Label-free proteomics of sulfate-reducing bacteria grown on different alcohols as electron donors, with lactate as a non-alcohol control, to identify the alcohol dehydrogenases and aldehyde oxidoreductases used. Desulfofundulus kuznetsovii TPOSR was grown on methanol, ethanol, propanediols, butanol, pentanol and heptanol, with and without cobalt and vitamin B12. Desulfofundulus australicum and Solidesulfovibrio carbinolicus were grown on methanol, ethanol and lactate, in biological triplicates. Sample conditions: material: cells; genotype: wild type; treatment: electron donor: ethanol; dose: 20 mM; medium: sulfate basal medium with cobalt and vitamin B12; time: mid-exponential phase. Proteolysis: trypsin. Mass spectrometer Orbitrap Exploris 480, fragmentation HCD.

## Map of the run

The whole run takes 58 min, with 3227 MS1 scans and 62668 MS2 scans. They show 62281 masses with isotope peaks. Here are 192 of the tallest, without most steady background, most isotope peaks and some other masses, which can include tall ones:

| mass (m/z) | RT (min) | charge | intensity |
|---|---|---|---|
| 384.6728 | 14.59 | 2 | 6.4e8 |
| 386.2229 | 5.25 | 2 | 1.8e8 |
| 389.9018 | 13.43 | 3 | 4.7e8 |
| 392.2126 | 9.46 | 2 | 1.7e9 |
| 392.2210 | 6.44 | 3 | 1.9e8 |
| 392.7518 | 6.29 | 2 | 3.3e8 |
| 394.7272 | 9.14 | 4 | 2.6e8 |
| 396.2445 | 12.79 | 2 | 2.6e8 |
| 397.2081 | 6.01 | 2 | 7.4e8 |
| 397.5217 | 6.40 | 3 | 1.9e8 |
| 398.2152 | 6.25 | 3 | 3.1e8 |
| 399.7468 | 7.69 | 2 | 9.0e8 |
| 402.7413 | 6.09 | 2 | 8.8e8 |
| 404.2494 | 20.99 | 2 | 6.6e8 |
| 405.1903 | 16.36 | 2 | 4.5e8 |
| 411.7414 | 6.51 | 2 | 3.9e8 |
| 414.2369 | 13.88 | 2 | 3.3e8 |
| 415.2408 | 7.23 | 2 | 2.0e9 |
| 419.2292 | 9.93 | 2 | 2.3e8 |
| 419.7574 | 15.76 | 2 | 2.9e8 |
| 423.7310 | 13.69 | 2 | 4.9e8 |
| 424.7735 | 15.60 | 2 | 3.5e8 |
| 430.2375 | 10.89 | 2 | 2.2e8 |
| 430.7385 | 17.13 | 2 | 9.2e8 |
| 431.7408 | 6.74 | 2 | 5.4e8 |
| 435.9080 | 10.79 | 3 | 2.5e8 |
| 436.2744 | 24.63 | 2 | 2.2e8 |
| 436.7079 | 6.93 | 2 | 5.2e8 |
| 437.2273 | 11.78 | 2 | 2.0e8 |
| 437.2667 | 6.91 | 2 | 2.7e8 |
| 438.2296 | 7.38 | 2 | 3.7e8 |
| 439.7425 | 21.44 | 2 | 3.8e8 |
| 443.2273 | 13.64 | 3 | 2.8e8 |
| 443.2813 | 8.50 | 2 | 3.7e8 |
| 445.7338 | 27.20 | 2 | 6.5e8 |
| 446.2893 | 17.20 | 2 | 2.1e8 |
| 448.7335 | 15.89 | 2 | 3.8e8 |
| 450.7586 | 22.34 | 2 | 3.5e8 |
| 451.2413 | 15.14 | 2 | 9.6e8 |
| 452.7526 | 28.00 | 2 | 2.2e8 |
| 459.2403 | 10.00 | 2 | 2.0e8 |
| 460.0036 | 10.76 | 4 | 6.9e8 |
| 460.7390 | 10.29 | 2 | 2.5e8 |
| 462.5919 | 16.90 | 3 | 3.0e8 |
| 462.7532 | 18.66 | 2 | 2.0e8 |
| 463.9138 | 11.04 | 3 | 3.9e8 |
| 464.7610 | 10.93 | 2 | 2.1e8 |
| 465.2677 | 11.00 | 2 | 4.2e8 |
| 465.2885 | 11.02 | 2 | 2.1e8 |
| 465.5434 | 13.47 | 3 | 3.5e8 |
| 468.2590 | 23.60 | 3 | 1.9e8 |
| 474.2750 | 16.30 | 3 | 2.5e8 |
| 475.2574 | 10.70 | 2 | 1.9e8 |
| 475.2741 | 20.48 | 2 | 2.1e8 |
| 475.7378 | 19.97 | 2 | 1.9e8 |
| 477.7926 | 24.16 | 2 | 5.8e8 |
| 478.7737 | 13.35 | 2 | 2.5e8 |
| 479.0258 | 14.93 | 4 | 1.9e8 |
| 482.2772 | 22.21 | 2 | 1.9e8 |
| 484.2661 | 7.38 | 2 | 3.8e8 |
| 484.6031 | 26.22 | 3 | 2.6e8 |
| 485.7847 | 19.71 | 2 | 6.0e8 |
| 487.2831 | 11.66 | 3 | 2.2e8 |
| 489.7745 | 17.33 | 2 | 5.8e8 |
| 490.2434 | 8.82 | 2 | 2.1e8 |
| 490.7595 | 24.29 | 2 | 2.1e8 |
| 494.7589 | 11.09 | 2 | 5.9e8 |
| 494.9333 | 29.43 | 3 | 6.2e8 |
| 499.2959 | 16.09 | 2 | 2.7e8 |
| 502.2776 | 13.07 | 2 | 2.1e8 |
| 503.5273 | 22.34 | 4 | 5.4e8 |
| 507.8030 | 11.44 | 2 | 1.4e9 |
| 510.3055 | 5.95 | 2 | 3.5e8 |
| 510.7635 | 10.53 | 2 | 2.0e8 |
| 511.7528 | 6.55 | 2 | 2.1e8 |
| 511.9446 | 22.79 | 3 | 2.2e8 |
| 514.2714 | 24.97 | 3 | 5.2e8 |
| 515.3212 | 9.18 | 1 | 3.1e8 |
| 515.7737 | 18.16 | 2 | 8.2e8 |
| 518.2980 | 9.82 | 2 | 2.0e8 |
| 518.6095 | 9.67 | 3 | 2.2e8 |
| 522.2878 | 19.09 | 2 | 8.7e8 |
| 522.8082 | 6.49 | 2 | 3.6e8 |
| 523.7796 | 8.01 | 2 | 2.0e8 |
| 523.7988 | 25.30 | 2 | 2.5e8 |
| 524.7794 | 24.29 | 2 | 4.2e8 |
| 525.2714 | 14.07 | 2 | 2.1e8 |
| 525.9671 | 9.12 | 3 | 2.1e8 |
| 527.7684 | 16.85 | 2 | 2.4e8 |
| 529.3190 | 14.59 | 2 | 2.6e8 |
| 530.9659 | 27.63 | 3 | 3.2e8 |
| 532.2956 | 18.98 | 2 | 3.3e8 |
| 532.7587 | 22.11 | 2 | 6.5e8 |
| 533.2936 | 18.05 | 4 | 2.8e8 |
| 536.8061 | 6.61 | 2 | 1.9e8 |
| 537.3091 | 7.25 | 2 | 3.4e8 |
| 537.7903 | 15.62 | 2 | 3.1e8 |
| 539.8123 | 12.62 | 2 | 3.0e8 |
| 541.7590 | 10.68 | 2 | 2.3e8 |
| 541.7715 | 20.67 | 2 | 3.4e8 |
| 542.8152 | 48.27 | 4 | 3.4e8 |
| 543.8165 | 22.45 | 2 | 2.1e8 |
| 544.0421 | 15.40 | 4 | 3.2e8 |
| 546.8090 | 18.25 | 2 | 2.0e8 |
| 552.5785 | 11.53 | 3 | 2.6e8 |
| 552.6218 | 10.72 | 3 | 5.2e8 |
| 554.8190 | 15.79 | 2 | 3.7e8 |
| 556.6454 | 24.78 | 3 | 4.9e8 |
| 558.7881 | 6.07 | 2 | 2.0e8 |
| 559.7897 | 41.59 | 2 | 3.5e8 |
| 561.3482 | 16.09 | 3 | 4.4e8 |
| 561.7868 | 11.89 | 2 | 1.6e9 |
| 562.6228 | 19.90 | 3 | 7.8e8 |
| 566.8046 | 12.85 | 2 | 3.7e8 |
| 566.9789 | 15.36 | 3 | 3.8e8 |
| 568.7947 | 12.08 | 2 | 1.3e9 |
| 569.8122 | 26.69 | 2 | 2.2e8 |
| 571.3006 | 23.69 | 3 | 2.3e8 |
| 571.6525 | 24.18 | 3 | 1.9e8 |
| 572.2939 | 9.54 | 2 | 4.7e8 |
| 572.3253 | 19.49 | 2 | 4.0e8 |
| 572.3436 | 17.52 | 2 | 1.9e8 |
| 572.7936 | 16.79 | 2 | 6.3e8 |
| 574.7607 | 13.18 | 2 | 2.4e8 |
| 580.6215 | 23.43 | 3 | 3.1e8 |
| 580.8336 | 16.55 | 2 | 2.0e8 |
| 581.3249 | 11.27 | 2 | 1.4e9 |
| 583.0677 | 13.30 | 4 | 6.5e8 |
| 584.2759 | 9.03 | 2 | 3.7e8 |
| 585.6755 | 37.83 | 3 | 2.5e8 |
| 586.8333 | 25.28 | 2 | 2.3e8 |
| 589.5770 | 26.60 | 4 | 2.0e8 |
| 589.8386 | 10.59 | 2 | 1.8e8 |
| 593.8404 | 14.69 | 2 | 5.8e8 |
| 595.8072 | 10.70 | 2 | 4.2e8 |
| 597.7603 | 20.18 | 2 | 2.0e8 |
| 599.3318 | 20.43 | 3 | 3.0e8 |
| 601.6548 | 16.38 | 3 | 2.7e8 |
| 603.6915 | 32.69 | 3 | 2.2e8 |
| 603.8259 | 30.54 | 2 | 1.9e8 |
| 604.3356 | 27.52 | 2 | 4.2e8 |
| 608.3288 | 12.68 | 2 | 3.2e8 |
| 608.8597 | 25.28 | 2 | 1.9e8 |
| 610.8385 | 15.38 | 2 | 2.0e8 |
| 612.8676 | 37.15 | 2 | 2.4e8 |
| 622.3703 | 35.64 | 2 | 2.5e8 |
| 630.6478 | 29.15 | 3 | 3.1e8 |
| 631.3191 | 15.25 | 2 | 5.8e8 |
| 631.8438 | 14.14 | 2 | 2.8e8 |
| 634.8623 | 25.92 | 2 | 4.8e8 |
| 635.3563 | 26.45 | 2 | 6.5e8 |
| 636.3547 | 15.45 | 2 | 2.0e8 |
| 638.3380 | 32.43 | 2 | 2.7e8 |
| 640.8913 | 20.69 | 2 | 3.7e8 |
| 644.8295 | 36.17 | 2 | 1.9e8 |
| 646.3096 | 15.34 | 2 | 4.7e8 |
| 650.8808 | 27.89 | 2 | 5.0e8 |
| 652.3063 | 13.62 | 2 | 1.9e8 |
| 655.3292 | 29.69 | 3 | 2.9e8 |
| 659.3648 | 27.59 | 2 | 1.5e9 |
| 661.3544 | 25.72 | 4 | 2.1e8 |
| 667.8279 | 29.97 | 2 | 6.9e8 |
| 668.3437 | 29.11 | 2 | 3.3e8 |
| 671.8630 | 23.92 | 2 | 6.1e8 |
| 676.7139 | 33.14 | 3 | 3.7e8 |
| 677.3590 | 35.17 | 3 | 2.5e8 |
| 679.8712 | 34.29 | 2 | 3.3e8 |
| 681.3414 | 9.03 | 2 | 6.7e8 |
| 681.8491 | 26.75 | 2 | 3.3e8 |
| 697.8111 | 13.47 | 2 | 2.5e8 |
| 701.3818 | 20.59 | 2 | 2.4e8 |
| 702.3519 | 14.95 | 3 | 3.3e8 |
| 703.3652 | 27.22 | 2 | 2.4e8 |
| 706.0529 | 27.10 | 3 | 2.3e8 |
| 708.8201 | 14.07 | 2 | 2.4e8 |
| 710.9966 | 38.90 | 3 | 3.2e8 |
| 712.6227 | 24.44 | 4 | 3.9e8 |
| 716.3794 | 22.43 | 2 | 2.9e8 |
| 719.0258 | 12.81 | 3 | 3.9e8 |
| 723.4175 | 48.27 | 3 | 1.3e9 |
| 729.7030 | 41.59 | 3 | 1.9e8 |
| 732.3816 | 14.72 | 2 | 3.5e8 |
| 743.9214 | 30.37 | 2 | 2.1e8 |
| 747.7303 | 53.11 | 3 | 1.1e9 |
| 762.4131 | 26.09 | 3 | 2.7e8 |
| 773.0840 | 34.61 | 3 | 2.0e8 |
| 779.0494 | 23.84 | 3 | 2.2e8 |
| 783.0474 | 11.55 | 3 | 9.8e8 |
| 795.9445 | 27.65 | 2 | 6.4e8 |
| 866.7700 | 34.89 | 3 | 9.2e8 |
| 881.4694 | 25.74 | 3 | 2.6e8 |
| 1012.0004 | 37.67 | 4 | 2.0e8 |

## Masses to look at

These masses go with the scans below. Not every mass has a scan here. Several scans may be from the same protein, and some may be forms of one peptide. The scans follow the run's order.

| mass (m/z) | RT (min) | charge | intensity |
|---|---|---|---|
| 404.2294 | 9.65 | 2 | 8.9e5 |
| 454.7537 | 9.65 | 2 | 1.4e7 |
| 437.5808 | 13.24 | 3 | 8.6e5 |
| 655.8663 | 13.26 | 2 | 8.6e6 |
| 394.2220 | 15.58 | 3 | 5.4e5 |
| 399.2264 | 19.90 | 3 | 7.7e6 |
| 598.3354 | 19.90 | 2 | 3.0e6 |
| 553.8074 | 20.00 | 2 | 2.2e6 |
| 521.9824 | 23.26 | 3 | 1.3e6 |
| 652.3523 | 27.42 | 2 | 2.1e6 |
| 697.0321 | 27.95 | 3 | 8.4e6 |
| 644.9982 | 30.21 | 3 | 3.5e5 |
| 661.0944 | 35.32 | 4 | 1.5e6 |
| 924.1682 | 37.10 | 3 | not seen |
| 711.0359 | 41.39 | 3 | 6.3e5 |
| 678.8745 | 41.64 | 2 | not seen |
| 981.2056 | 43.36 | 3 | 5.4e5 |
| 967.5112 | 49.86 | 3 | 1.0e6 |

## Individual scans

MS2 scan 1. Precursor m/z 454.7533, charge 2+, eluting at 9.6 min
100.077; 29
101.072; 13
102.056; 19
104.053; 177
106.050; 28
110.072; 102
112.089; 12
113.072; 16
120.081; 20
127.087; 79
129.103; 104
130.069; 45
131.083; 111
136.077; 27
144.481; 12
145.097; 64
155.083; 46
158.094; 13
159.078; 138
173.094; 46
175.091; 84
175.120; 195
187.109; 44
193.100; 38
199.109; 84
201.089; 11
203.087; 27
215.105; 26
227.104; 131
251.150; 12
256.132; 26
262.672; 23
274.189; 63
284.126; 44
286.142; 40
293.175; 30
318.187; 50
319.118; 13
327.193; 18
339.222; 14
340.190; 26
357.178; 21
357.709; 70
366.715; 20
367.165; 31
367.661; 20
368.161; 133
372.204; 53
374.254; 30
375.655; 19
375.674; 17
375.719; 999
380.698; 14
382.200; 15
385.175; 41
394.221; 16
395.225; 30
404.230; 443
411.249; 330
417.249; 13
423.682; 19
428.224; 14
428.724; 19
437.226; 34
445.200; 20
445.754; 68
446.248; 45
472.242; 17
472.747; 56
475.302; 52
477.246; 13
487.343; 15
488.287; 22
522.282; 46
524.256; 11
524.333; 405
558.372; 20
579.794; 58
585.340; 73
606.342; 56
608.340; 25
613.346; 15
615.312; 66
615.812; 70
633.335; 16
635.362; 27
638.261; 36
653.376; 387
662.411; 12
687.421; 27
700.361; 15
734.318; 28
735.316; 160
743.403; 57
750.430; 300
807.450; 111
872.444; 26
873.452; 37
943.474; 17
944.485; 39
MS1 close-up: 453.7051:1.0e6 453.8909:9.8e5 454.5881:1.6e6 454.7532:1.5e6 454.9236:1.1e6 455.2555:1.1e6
Marked peaks:
175.12: y1
274.19: y2
411.25: y3
524.33: y4
262.67: y4++
653.38: y5
327.19: y5++
750.43: y6
375.72: y6++
807.45: y7
404.23: y7++
159.08: b2
256.13: b3
385.18: b4
158.09: y1-NH3
394.22: y3-NH3
635.36: y5-H2O
318.19: y5-H2O++
366.72: y6-H2O++
395.23: y7-H2O++
367.17: b4-H2O
131.08: a2
357.18: a4
127.09: internal GP-CO
155.08: internal GP
199.11: internal PE-CO
227.10: internal PE
251.15: internal IH
284.13: internal GPE
340.19: internal PEI
477.25: internal PEIH
102.06: imm(E)
110.07: imm(H)
112.09: imm(R-NH3)
Peptide: TGPEIHVR
P(correct): 99%
From: Glutamine amidotransferase type-2 domain-containing protein (C3Y92_20010, A0A4P6HRS6, Solidesulfovibrio carbinolicus)
Further peaks fit a co-eluting peptide: MADVAEHMTAKR [z=3] - b2 203.09, y3 374.25, y4 475.30, y5 606.34, y6 743.40, y7 872.44

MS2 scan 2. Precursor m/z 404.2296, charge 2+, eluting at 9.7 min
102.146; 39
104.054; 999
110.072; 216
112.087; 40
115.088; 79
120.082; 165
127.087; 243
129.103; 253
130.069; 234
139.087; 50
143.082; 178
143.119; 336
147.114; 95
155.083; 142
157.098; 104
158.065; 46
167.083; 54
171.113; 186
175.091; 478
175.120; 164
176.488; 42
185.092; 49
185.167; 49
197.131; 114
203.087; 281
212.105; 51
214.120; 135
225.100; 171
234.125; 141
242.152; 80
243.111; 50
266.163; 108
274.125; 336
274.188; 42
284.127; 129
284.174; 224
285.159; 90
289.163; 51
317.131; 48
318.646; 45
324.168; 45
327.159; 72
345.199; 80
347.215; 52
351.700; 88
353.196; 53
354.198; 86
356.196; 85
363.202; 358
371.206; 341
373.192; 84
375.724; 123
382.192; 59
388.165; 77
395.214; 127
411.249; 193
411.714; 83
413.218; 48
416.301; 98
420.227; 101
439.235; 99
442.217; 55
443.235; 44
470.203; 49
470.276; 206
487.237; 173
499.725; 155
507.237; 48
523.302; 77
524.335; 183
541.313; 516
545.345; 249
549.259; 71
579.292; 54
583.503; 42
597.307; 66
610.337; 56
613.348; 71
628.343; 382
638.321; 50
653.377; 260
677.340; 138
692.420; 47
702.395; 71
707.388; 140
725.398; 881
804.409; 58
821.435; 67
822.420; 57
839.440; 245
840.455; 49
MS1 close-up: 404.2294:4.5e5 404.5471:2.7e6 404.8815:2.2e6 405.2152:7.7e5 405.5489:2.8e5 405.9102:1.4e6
Relative to scan 1, the neutral mass is about 101.05 Da lighter. The two peak together, so the shorter may have broken off the longer in the ion source. The peaks in common include scan 1's y1, y2, y3, y4, y5 and y6++. Shifted by that mass: scan 1's b3 to 155.08 (b2 here), b4 to 284.13 (b3 here).
Marked peaks:
175.12: y1
274.19: y2
411.25: y3
524.34: y4
653.38: y5
375.72: y6++
155.08: b2
284.13: b3
127.09: a2
110.07: imm(H)
112.09: imm(R-NH3)
Peptide: GPEIHVR
P(correct): 60%
Next best: something else (40%)
From: Glutamine amidotransferase type-2 domain-containing protein (C3Y92_20010, A0A4P6HRS6, Solidesulfovibrio carbinolicus), if the peptide is right

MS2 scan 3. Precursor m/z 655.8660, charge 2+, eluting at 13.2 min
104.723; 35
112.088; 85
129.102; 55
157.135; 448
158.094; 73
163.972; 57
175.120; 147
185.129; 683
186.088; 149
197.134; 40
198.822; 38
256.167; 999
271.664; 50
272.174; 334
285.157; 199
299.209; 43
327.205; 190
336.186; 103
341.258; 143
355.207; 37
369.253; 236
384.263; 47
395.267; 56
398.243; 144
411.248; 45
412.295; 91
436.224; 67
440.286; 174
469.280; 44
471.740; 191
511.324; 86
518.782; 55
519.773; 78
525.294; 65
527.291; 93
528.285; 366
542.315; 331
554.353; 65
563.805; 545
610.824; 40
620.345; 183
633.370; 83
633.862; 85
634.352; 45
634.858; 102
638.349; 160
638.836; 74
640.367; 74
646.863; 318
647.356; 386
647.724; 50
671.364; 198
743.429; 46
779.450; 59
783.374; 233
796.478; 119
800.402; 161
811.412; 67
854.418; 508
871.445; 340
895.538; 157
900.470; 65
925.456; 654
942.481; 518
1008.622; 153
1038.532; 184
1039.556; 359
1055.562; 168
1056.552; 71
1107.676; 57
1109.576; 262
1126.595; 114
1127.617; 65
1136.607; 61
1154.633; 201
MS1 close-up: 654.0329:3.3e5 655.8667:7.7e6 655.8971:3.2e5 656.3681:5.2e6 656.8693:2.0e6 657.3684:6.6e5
Marked peaks:
175.12: y1
272.17: y2
542.32: y4
671.36: y5
800.40: y6
871.45: y7
436.22: y7++
942.48: y8
471.74: y8++
1055.56: y9
528.29: y9++
1126.60: y10
563.81: y10++
620.35: y11++
185.13: b2
256.17: b3
369.25: b4
440.29: b5
511.32: b6
640.37: b7
1039.56: b10
1136.61: b11
158.09: y1-NH3
411.25: y3-NH3
525.29: y4-NH3
783.37: y6-NH3
854.42: y7-NH3
925.46: y8-NH3
1038.53: y9-NH3
519.77: y9-NH3++
1109.58: y10-NH3
157.14: a2
341.26: a4
412.30: a5
646.86: precursor-H2O++
647.36: precursor-NH3++
327.21: internal ALAA
112.09: imm(R-NH3)
Peptide: ALALAAEENRPR
P(correct): 99%
From: Glutamine amidotransferase type-2 domain-containing protein (C3Y92_20010, A0A4P6HRS6, Solidesulfovibrio carbinolicus)

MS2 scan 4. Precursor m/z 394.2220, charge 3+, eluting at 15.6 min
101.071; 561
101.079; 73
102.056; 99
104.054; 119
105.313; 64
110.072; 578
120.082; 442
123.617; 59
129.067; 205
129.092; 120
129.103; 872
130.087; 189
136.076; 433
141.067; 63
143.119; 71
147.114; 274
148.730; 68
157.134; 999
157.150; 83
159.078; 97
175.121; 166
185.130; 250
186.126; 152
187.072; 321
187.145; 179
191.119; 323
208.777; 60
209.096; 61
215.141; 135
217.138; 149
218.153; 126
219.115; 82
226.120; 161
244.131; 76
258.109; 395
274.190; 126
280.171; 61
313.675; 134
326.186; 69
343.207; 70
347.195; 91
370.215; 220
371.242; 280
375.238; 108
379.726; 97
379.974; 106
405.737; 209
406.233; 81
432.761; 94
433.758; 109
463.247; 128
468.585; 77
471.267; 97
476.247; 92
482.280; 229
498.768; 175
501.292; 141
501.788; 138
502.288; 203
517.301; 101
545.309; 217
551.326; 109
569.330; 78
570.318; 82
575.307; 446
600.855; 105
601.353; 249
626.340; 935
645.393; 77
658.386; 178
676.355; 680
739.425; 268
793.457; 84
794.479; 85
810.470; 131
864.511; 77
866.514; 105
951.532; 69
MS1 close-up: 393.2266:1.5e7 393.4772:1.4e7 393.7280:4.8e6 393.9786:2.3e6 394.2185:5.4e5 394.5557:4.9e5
Marked peaks:
175.12: y1
274.19: y2
375.24: y3
626.34: y6
313.68: y6++
739.43: y7
370.22: y7++
810.47: y8
405.74: y8++
463.25: y9++
498.77: y10++
185.13: b2
157.13: a2
258.11: internal ADA
110.07: imm(H)
Peptide: AIADALGGHTVR
P(correct): 99%
From: Glutamine amidotransferase type-2 domain-containing protein (C3Y92_20010, A0A4P6HRS6, Solidesulfovibrio carbinolicus)

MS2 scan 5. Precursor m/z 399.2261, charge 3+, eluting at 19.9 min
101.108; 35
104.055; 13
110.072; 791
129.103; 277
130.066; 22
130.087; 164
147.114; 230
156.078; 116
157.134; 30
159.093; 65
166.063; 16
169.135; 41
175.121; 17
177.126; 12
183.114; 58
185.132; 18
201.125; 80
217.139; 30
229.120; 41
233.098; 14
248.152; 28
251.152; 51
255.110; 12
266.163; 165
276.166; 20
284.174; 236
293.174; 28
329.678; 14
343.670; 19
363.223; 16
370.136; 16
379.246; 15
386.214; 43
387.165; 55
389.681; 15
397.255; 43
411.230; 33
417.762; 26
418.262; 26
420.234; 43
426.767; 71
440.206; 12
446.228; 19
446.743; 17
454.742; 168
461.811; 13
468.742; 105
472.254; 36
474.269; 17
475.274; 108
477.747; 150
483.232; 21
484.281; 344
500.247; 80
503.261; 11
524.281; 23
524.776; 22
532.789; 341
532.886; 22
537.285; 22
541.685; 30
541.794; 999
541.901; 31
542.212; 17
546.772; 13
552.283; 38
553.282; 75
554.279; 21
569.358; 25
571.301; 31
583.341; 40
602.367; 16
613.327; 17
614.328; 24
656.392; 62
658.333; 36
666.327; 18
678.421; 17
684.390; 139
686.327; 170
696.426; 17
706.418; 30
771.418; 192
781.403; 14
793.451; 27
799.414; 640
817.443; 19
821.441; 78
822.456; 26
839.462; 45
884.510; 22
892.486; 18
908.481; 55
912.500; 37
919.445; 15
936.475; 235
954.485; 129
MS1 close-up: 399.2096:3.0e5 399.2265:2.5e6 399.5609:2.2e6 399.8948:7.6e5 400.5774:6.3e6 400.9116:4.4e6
Marked peaks:
147.11: y1
284.17: y2
397.26: y3
583.34: y4
696.43: y5
426.77: y6++
484.28: y7++
541.79: y8++
229.12: b2
500.25: b4
799.41: b6
912.50: b7
129.10: y1-H2O
130.09: y1-NH3
266.16: y2-H2O
379.25: y3-H2O
475.27: y7-H2O++
532.79: y8-H2O++
781.40: b6-H2O
201.13: a2
472.25: a4
771.42: a6
884.51: a7
251.15: internal LH
387.17: internal DDR
569.36: internal RIWL
571.30: internal DRIW
101.11: imm(K)
110.07: imm(H)
159.09: imm(W)
Peptide: LDDRIWLHK
P(correct): 99%
From: Glutamine amidotransferase type-2 domain-containing protein (C3Y92_20010, A0A4P6HRS6, Solidesulfovibrio carbinolicus)

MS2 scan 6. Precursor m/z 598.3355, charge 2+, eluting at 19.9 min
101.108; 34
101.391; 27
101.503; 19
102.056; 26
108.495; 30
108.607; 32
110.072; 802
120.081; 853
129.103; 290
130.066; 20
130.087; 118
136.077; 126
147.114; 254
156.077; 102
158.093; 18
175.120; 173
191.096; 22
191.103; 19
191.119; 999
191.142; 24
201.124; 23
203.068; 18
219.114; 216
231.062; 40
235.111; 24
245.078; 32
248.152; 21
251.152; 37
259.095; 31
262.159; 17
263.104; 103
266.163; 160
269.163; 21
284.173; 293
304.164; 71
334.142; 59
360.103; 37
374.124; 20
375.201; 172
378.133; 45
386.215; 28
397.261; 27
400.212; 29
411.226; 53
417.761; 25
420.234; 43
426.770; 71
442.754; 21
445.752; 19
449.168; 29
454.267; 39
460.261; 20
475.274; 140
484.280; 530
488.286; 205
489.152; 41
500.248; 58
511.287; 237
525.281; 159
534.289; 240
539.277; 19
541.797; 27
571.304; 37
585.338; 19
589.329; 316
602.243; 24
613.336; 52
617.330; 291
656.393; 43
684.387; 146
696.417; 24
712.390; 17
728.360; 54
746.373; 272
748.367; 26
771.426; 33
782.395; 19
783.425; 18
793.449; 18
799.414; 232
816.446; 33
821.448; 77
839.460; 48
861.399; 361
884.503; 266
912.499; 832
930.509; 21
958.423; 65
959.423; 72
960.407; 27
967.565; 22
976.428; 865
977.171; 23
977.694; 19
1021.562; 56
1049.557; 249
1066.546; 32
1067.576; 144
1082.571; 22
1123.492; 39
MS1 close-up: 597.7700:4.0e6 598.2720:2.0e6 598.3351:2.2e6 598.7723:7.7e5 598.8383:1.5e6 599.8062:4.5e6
Same neutral mass as scan 5, in a different charge state and at about the same time. Recurring here: scan 5's b7, y1, y2, y3, y5, y6++, y7++ and y8++.
Marked peaks:
147.11: y1
284.17: y2
397.26: y3
696.42: y5
426.77: y6++
967.57: y7
484.28: y7++
1082.57: y8
541.80: y8++
500.25: b4
613.34: b5
799.41: b6
400.21: b6++
912.50: b7
1049.56: b8
525.28: b8++
129.10: y1-H2O
130.09: y1-NH3
266.16: y2-H2O
475.27: y7-H2O++
782.40: b6-NH3
201.12: a2
585.34: a5
884.50: a7
1021.56: a8
589.33: precursor-H2O++
571.30: internal DRIW
101.11: imm(K)
110.07: imm(H)
Peptide: LDDRIWLHK
P(correct): 99%
From: Glutamine amidotransferase type-2 domain-containing protein (C3Y92_20010, A0A4P6HRS6, Solidesulfovibrio carbinolicus)
Further peaks fit a co-eluting peptide: AFDDEELAER [z=2] - y1 175.12, b2 219.11, y2 304.16, b3 334.14, y3 375.20, b4 449.17, y4 488.29, y5 617.33, y6 746.37, y7 861.40, y8 976.43, y9 1123.49

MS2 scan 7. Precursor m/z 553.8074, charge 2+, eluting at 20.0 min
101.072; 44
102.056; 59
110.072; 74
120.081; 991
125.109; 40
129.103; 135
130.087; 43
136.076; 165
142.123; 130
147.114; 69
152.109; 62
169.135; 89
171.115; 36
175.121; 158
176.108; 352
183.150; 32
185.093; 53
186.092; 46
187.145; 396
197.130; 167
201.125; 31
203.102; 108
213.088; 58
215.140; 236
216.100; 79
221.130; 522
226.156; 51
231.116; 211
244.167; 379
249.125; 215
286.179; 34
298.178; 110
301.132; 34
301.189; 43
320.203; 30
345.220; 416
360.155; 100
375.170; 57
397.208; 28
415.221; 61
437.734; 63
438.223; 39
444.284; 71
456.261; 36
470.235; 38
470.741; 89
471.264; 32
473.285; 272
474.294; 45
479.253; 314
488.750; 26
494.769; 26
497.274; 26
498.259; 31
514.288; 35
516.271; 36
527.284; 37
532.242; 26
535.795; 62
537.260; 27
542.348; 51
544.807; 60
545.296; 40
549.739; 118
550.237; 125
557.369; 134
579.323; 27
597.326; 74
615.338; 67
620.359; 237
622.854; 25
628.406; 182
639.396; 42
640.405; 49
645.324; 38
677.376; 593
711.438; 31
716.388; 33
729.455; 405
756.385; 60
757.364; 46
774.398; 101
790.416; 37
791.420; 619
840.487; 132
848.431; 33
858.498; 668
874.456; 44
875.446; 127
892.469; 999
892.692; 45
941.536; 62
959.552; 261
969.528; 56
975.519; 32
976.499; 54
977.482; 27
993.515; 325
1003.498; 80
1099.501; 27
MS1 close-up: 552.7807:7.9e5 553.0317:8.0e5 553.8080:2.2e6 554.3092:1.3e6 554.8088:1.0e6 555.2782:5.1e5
Marked peaks:
175.12: y1
473.29: y4
620.36: y5
677.38: y6
791.42: y7
892.47: y8
993.52: y9
215.14: b2
456.26: y4-NH3
774.40: y7-NH3
874.46: y8-H2O
875.45: y8-NH3
437.73: y8-H2O++
438.22: y8-NH3++
976.50: y9-NH3
488.75: y9-NH3++
197.13: b2-H2O
298.18: b3-H2O
187.15: a2
545.30: precursor-NH3++
171.12: internal GI
185.09: internal TT-H2O
203.10: internal TT
216.10: internal TN
101.07: imm(Q)
120.08: imm(F)
Peptide: LTTNGFQGIR
P(correct): 99%
From: Glutamine amidotransferase type-2 domain-containing protein (C3Y92_20010, A0A4P6HRS6, Solidesulfovibrio carbinolicus)

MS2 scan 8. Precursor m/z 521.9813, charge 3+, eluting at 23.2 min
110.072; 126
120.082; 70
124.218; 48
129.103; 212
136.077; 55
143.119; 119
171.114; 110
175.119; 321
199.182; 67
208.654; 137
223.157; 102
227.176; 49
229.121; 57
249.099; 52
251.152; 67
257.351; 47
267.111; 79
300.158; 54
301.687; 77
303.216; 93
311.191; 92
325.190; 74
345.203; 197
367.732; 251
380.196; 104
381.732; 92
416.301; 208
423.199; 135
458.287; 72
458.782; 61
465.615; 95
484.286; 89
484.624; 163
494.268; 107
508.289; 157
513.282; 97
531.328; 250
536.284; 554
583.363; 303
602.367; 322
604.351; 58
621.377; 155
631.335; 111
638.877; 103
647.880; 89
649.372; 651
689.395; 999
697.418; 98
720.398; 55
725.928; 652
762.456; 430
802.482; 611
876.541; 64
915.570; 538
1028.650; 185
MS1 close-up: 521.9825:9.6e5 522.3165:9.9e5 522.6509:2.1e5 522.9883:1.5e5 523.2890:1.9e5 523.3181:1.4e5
Marked peaks:
175.12: y1
303.22: y2
416.30: y3
208.65: y3++
531.33: y4
602.37: y5
301.69: y5++
689.40: y6
345.20: y6++
802.48: y7
915.57: y8
458.29: y8++
1028.65: y9
583.36: y10++
647.88: y11++
697.42: y12++
725.93: y13++
484.29: y13+++
171.11: b2
536.28: b5
649.37: b6
325.19: b6++
762.46: b7
381.73: b7++
638.88: y11-H2O++
143.12: a2
508.29: a5
621.38: a6
199.18: internal II-CO
223.16: internal HI-CO
227.18: internal II
229.12: internal VE
249.10: internal EH-H2O
251.15: internal HI
267.11: internal EH
300.16: internal ADI
380.20: internal EHI
423.20: internal GVEH
110.07: imm(H)
Peptide: LGVEHIIISADIKR
P(correct): 99%
From: Glutamine amidotransferase type-2 domain-containing protein (C3Y92_20010, A0A4P6HRS6, Solidesulfovibrio carbinolicus)

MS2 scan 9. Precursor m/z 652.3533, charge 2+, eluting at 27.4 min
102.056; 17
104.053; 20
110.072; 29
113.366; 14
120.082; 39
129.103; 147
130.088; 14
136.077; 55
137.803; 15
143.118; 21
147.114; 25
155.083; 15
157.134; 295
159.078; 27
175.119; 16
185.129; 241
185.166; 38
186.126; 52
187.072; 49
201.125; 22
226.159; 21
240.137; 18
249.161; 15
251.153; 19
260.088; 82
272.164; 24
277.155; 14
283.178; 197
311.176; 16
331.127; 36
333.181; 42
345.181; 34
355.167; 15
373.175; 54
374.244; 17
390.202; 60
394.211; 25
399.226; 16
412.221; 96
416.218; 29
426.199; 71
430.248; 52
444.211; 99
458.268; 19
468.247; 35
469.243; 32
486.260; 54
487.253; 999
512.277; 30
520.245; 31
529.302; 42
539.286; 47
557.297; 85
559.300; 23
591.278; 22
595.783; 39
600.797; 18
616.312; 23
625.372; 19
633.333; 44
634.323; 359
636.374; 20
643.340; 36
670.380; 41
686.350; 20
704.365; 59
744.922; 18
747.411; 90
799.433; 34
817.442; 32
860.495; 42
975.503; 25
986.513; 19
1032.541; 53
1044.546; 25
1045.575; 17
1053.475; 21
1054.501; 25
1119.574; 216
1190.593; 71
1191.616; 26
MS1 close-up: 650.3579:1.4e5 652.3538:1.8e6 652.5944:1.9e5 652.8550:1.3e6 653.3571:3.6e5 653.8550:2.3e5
Marked peaks:
333.18: y3
390.20: y4
487.25: y5
634.32: y6
747.41: y7
860.50: y8
1032.54: y10
1119.57: y11
1190.59: y12
185.13: b2
272.16: b3
444.21: b5
557.30: b6
670.38: b7
817.44: b8
187.07: y2-H2O
373.18: y4-NH3
469.24: y5-H2O
616.31: y6-H2O
311.18: b4-H2O
426.20: b5-H2O
539.29: b6-H2O
799.43: b8-H2O
157.13: a2
416.22: a5
529.30: a6
643.34: precursor-H2O++
155.08: internal PG
159.08: internal AS
186.13: internal GK
260.09: internal SGD
283.18: internal PGK
331.13: internal ASGD
374.24: internal ILF
399.23: internal GDIL
412.22: internal PGKE
430.25: internal FPGK
102.06: imm(E)
120.08: imm(F)
Peptide: LASGDILFPGKEG
P(correct): 99%
From: Dinitrogenase iron-molybdenum cofactor biosynthesis protein (C3Y92_02635, A0A4P6HGJ7, Solidesulfovibrio carbinolicus)

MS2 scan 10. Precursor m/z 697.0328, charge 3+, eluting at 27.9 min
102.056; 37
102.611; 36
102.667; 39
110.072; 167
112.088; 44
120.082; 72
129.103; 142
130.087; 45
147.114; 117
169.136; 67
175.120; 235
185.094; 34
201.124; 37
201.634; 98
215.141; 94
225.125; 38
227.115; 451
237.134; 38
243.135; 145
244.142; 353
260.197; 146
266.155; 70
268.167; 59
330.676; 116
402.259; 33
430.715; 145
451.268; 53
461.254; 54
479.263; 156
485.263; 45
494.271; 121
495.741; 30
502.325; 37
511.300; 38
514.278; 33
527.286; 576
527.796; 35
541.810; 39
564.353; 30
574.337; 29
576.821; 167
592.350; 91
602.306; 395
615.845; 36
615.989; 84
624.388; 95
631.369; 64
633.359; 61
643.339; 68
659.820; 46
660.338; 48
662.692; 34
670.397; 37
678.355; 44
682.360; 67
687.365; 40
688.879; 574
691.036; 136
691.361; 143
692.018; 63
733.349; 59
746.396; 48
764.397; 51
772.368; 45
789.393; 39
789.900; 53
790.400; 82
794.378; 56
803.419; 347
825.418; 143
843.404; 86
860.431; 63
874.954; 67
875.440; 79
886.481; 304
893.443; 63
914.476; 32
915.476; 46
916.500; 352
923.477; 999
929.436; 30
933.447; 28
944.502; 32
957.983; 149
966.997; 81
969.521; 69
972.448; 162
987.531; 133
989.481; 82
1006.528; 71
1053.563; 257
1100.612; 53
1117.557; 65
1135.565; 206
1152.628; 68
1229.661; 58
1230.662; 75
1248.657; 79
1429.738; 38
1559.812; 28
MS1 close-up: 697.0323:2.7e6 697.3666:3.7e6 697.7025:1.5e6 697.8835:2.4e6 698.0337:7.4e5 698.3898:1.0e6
Marked peaks:
175.12: y1
402.26: y3
201.63: y3++
266.16: y4++
660.34: y5
330.68: y5++
789.39: y6
860.43: y7
430.72: y7++
989.48: y8
602.31: y10++
659.82: y11++
733.35: y12++
789.90: y13++
825.42: y14++
874.95: y15++
923.48: y16++
615.99: y16+++
244.14: b2
511.30: b5
624.39: b6
886.48: b8
987.53: b9
494.27: b9++
1100.61: b10
1229.66: b11
1429.74: b13
957.98: b17++
514.28: y4-NH3
772.37: y6-NH3
843.40: y7-NH3
972.45: y8-NH3
914.48: y16-H2O++
227.12: b2-NH3
969.52: b9-H2O
485.26: b9-H2O++
541.81: b10-H2O++
691.04: precursor-H2O+++
691.36: precursor-NH3+++
215.14: internal TI
268.17: internal PVA
102.06: imm(E)
112.09: imm(R-NH3)
120.08: imm(F)
790.40: y13++ isotope
1230.66: b11 isotope
Peptide: SRPVALFDTIEAEEEARR
P(correct): 99%
From: Glutamine amidotransferase type-2 domain-containing protein (C3Y92_20010, A0A4P6HRS6, Solidesulfovibrio carbinolicus)
Further peaks fit a co-eluting peptide: ELVHLGDELELK [z=2] - y1 147.11, b2 243.14, y2 260.20, b4 479.26, y4 502.33, b5 592.35, y5 631.37, y6 746.40, b7 764.40, y7 803.42, b8 893.44, y8 916.50, b9 1006.53, y9 1053.56, b10 1135.57, y10 1152.63, b11 1248.66

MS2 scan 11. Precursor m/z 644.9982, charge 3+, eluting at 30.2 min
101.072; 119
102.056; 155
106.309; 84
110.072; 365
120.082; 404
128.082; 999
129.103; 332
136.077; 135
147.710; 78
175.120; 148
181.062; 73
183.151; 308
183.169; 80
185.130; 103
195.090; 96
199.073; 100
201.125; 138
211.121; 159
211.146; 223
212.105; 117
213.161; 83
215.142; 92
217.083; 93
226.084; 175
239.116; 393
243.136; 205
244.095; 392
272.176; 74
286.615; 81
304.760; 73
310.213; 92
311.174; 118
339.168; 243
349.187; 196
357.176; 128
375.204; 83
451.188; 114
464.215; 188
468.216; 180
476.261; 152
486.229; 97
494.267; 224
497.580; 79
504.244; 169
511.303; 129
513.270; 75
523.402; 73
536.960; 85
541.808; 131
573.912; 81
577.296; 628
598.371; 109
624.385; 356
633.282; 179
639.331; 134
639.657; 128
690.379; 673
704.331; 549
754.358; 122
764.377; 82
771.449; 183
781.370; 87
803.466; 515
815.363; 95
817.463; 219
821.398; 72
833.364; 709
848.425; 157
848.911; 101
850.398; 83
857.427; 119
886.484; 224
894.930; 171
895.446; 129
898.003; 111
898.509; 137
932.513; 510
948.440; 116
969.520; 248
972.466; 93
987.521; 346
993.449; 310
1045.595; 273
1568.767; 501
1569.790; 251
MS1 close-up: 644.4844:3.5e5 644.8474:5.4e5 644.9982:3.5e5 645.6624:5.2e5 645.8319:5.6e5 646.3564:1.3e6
Compared with scan 10, the neutral mass is about 156.10 Da lighter. Shared peaks include that scan's b5, b6, b8, b9, b9++ and y1. Moved by the same mass: scan 10's y5 to 504.24 (y4 here), y6 to 633.28 (y5 here), y7 to 704.33 (y6 here), y8 to 833.36 (y7 here).
Marked peaks:
175.12: y1
375.20: y3
504.24: y4
633.28: y5
704.33: y6
833.36: y7
511.30: b5
624.39: b6
771.45: b7
886.48: b8
987.52: b9
494.27: b9++
486.23: y4-H2O
815.36: y7-H2O
969.52: b9-H2O
541.81: b10-H2O++
102.06: imm(E)
120.08: imm(F)
Peptide: SRPVALFDTIEAEEEAR
P(correct): 99%
From: Glutamine amidotransferase type-2 domain-containing protein (C3Y92_20010, A0A4P6HRS6, Solidesulfovibrio carbinolicus)
Further peaks fit a co-eluting peptide: ENLELILDSSR [z=2] - b2 244.10, y3 349.19, b3 357.18, y4 464.22, y5 577.30, y6 690.38, y7 803.47, y8 932.51, y9 1045.60

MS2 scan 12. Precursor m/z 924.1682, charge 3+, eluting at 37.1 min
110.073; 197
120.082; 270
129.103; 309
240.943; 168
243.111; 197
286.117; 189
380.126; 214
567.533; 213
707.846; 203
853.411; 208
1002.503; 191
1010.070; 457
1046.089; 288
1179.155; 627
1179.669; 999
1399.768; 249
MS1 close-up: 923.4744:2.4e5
Marked peaks:
1399.77: y12
1010.07: y19++
1179.16: y23++
286.12: b3
110.07: imm(H)
Peptide: GNNQPVAAGGVVGIHNGIIVNVDTLWR
P(correct): 60%
Next best: something else (40%)
From: Glutamine amidotransferase type-2 domain-containing protein (C3Y92_20010, A0A4P6HRS6, Solidesulfovibrio carbinolicus), if the peptide is right

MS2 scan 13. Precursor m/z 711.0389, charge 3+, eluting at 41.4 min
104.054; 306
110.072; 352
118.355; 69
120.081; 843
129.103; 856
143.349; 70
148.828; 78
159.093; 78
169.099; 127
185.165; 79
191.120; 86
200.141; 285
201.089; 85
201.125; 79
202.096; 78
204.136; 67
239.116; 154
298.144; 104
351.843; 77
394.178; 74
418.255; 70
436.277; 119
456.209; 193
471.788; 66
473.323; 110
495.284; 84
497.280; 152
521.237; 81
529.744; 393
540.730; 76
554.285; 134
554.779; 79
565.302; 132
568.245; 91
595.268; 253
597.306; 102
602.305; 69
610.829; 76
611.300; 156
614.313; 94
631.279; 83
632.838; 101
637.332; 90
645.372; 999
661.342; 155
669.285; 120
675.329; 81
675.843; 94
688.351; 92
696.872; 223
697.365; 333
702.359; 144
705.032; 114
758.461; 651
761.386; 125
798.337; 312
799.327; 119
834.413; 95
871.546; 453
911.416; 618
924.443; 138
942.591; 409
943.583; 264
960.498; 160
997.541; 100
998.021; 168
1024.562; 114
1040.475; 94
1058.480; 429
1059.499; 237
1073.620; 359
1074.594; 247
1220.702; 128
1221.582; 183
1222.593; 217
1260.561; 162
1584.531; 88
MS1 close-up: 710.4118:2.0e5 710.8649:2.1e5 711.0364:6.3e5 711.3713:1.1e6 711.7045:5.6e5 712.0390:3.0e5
Marked peaks:
204.14: y2
473.32: y4
645.37: y6
758.46: y7
871.55: y8
436.28: y8++
942.59: y9
471.79: y9++
1073.62: y10
1220.70: y11
997.54: y18++
239.12: b2
568.25: b5
669.29: b6
798.34: b7
911.42: b8
456.21: b8++
1058.48: b9
529.74: b9++
595.27: b10++
1260.56: b11
129.10: y1-H2O
1040.48: b9-H2O
705.03: precursor-H2O+++
104.05: imm(M)
110.07: imm(H)
120.08: imm(F)
Peptide: HTDVDTELFMALLGDRLGK
P(correct): 99%
From: Glutamine amidotransferase type-2 domain-containing protein (C3Y92_20010, A0A4P6HRS6, Solidesulfovibrio carbinolicus)

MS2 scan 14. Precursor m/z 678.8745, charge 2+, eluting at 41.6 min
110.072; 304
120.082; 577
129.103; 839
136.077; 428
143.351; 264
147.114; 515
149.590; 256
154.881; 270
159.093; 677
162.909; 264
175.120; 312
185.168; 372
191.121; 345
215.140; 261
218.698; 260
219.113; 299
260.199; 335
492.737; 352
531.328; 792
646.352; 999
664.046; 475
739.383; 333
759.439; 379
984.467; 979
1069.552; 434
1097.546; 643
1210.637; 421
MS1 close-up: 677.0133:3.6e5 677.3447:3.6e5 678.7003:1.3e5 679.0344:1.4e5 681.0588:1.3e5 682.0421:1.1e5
Marked peaks: nothing assigned
Peptide: no peptide assigned

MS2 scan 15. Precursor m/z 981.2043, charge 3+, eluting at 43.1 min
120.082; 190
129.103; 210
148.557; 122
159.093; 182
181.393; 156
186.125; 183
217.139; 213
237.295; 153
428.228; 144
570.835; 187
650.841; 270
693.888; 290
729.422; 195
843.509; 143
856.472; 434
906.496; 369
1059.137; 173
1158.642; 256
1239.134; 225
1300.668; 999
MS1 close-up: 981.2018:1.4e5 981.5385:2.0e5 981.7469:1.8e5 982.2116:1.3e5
Marked peaks:
856.47: y8
1300.67: y12
650.84: y12++
1158.64: b10
693.89: b12++
570.84: b10-H2O++
120.08: imm(F)
Peptide: LLTRPEVTTFLDAAIPEAFPQAQGSLR
P(correct): 60%
Next best: something else (40%)
From: Glutamine amidotransferase type-2 domain-containing protein (C3Y92_20010, A0A4P6HRS6, Solidesulfovibrio carbinolicus), if the peptide is right

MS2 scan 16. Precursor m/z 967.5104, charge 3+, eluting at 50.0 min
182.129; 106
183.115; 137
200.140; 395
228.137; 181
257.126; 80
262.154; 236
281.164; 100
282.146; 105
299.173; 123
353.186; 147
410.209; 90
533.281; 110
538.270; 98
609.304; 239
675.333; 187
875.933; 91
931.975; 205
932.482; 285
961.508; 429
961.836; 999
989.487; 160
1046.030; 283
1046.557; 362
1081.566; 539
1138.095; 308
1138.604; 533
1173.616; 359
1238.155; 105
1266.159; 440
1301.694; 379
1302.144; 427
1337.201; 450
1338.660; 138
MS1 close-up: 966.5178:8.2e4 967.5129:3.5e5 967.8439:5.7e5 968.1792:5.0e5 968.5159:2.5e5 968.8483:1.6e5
Marked peaks:
262.15: y2
533.28: y4
675.33: y11++
931.98: y16++
989.49: y17++
1046.03: y18++
1081.57: y19++
1138.10: y20++
1173.62: y21++
1266.16: y23++
1301.69: y24++
1337.20: y25++
228.14: b2
299.17: b3
281.16: b3-H2O
282.15: b3-NH3
353.19: b4-NH3
410.21: b5-NH3
538.27: b6-NH3
609.30: b7-NH3
200.14: a2
961.51: precursor-H2O+++
961.84: precursor-NH3+++
257.13: internal AGQ
932.48: y16++ isotope
1138.60: y20++ isotope
Peptide: QVAAGQALALDLASLEPTWFGLDRDSR
P(correct): 90%
From: Glutamine amidotransferase type-2 domain-containing protein (C3Y92_20010, A0A4P6HRS6, Solidesulfovibrio carbinolicus)

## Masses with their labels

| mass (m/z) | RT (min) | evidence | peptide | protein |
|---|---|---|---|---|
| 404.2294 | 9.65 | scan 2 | GPEIHVR (uncertain) | Glutamine amidotransferase type-2 domain-containing protein (A0A4P6HRS6), if the peptide is right |
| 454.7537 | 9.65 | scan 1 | TGPEIHVR | Glutamine amidotransferase type-2 domain-containing protein (A0A4P6HRS6) |
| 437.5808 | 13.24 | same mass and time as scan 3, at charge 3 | ALALAAEENRPR | Glutamine amidotransferase type-2 domain-containing protein (A0A4P6HRS6) |
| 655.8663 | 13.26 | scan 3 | ALALAAEENRPR | Glutamine amidotransferase type-2 domain-containing protein (A0A4P6HRS6) |
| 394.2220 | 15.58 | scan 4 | AIADALGGHTVR | Glutamine amidotransferase type-2 domain-containing protein (A0A4P6HRS6) |
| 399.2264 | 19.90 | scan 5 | LDDRIWLHK | Glutamine amidotransferase type-2 domain-containing protein (A0A4P6HRS6) |
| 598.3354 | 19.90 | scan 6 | LDDRIWLHK | Glutamine amidotransferase type-2 domain-containing protein (A0A4P6HRS6) |
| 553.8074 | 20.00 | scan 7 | LTTNGFQGIR | Glutamine amidotransferase type-2 domain-containing protein (A0A4P6HRS6) |
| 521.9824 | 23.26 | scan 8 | LGVEHIIISADIKR | Glutamine amidotransferase type-2 domain-containing protein (A0A4P6HRS6) |
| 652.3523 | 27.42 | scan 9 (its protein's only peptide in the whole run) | LASGDILFPGKEG | Dinitrogenase iron-molybdenum cofactor biosynthesis protein (A0A4P6HGJ7) (rests on one peptide) |
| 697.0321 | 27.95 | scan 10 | SRPVALFDTIEAEEEARR | Glutamine amidotransferase type-2 domain-containing protein (A0A4P6HRS6) |
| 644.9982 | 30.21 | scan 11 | SRPVALFDTIEAEEEAR | Glutamine amidotransferase type-2 domain-containing protein (A0A4P6HRS6) |
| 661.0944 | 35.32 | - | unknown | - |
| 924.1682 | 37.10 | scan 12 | GNNQPVAAGGVVGIHNGIIVNVDTLWR (uncertain) | Glutamine amidotransferase type-2 domain-containing protein (A0A4P6HRS6), if the peptide is right |
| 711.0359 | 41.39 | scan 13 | HTDVDTELFMALLGDRLGK | Glutamine amidotransferase type-2 domain-containing protein (A0A4P6HRS6) |
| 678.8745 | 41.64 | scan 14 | unknown | - |
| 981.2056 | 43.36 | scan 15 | LLTRPEVTTFLDAAIPEAFPQAQGSLR (uncertain) | Glutamine amidotransferase type-2 domain-containing protein (A0A4P6HRS6), if the peptide is right |
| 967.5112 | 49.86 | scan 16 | QVAAGQALALDLASLEPTWFGLDRDSR | Glutamine amidotransferase type-2 domain-containing protein (A0A4P6HRS6) |

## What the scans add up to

- Scans 1, 3, 4, 5, 6, 7, 8, 10, 11, 13 and 16: 10 peptides of Glutamine amidotransferase type-2 domain-containing protein (C3Y92_20010, A0A4P6HRS6, Solidesulfovibrio carbinolicus). These scans cover residues 45-53, 95-104, 139-157, 225-289, 396-409 and 606-617 of its 654 residues. Scans 2, 12 and 15 may belong here too.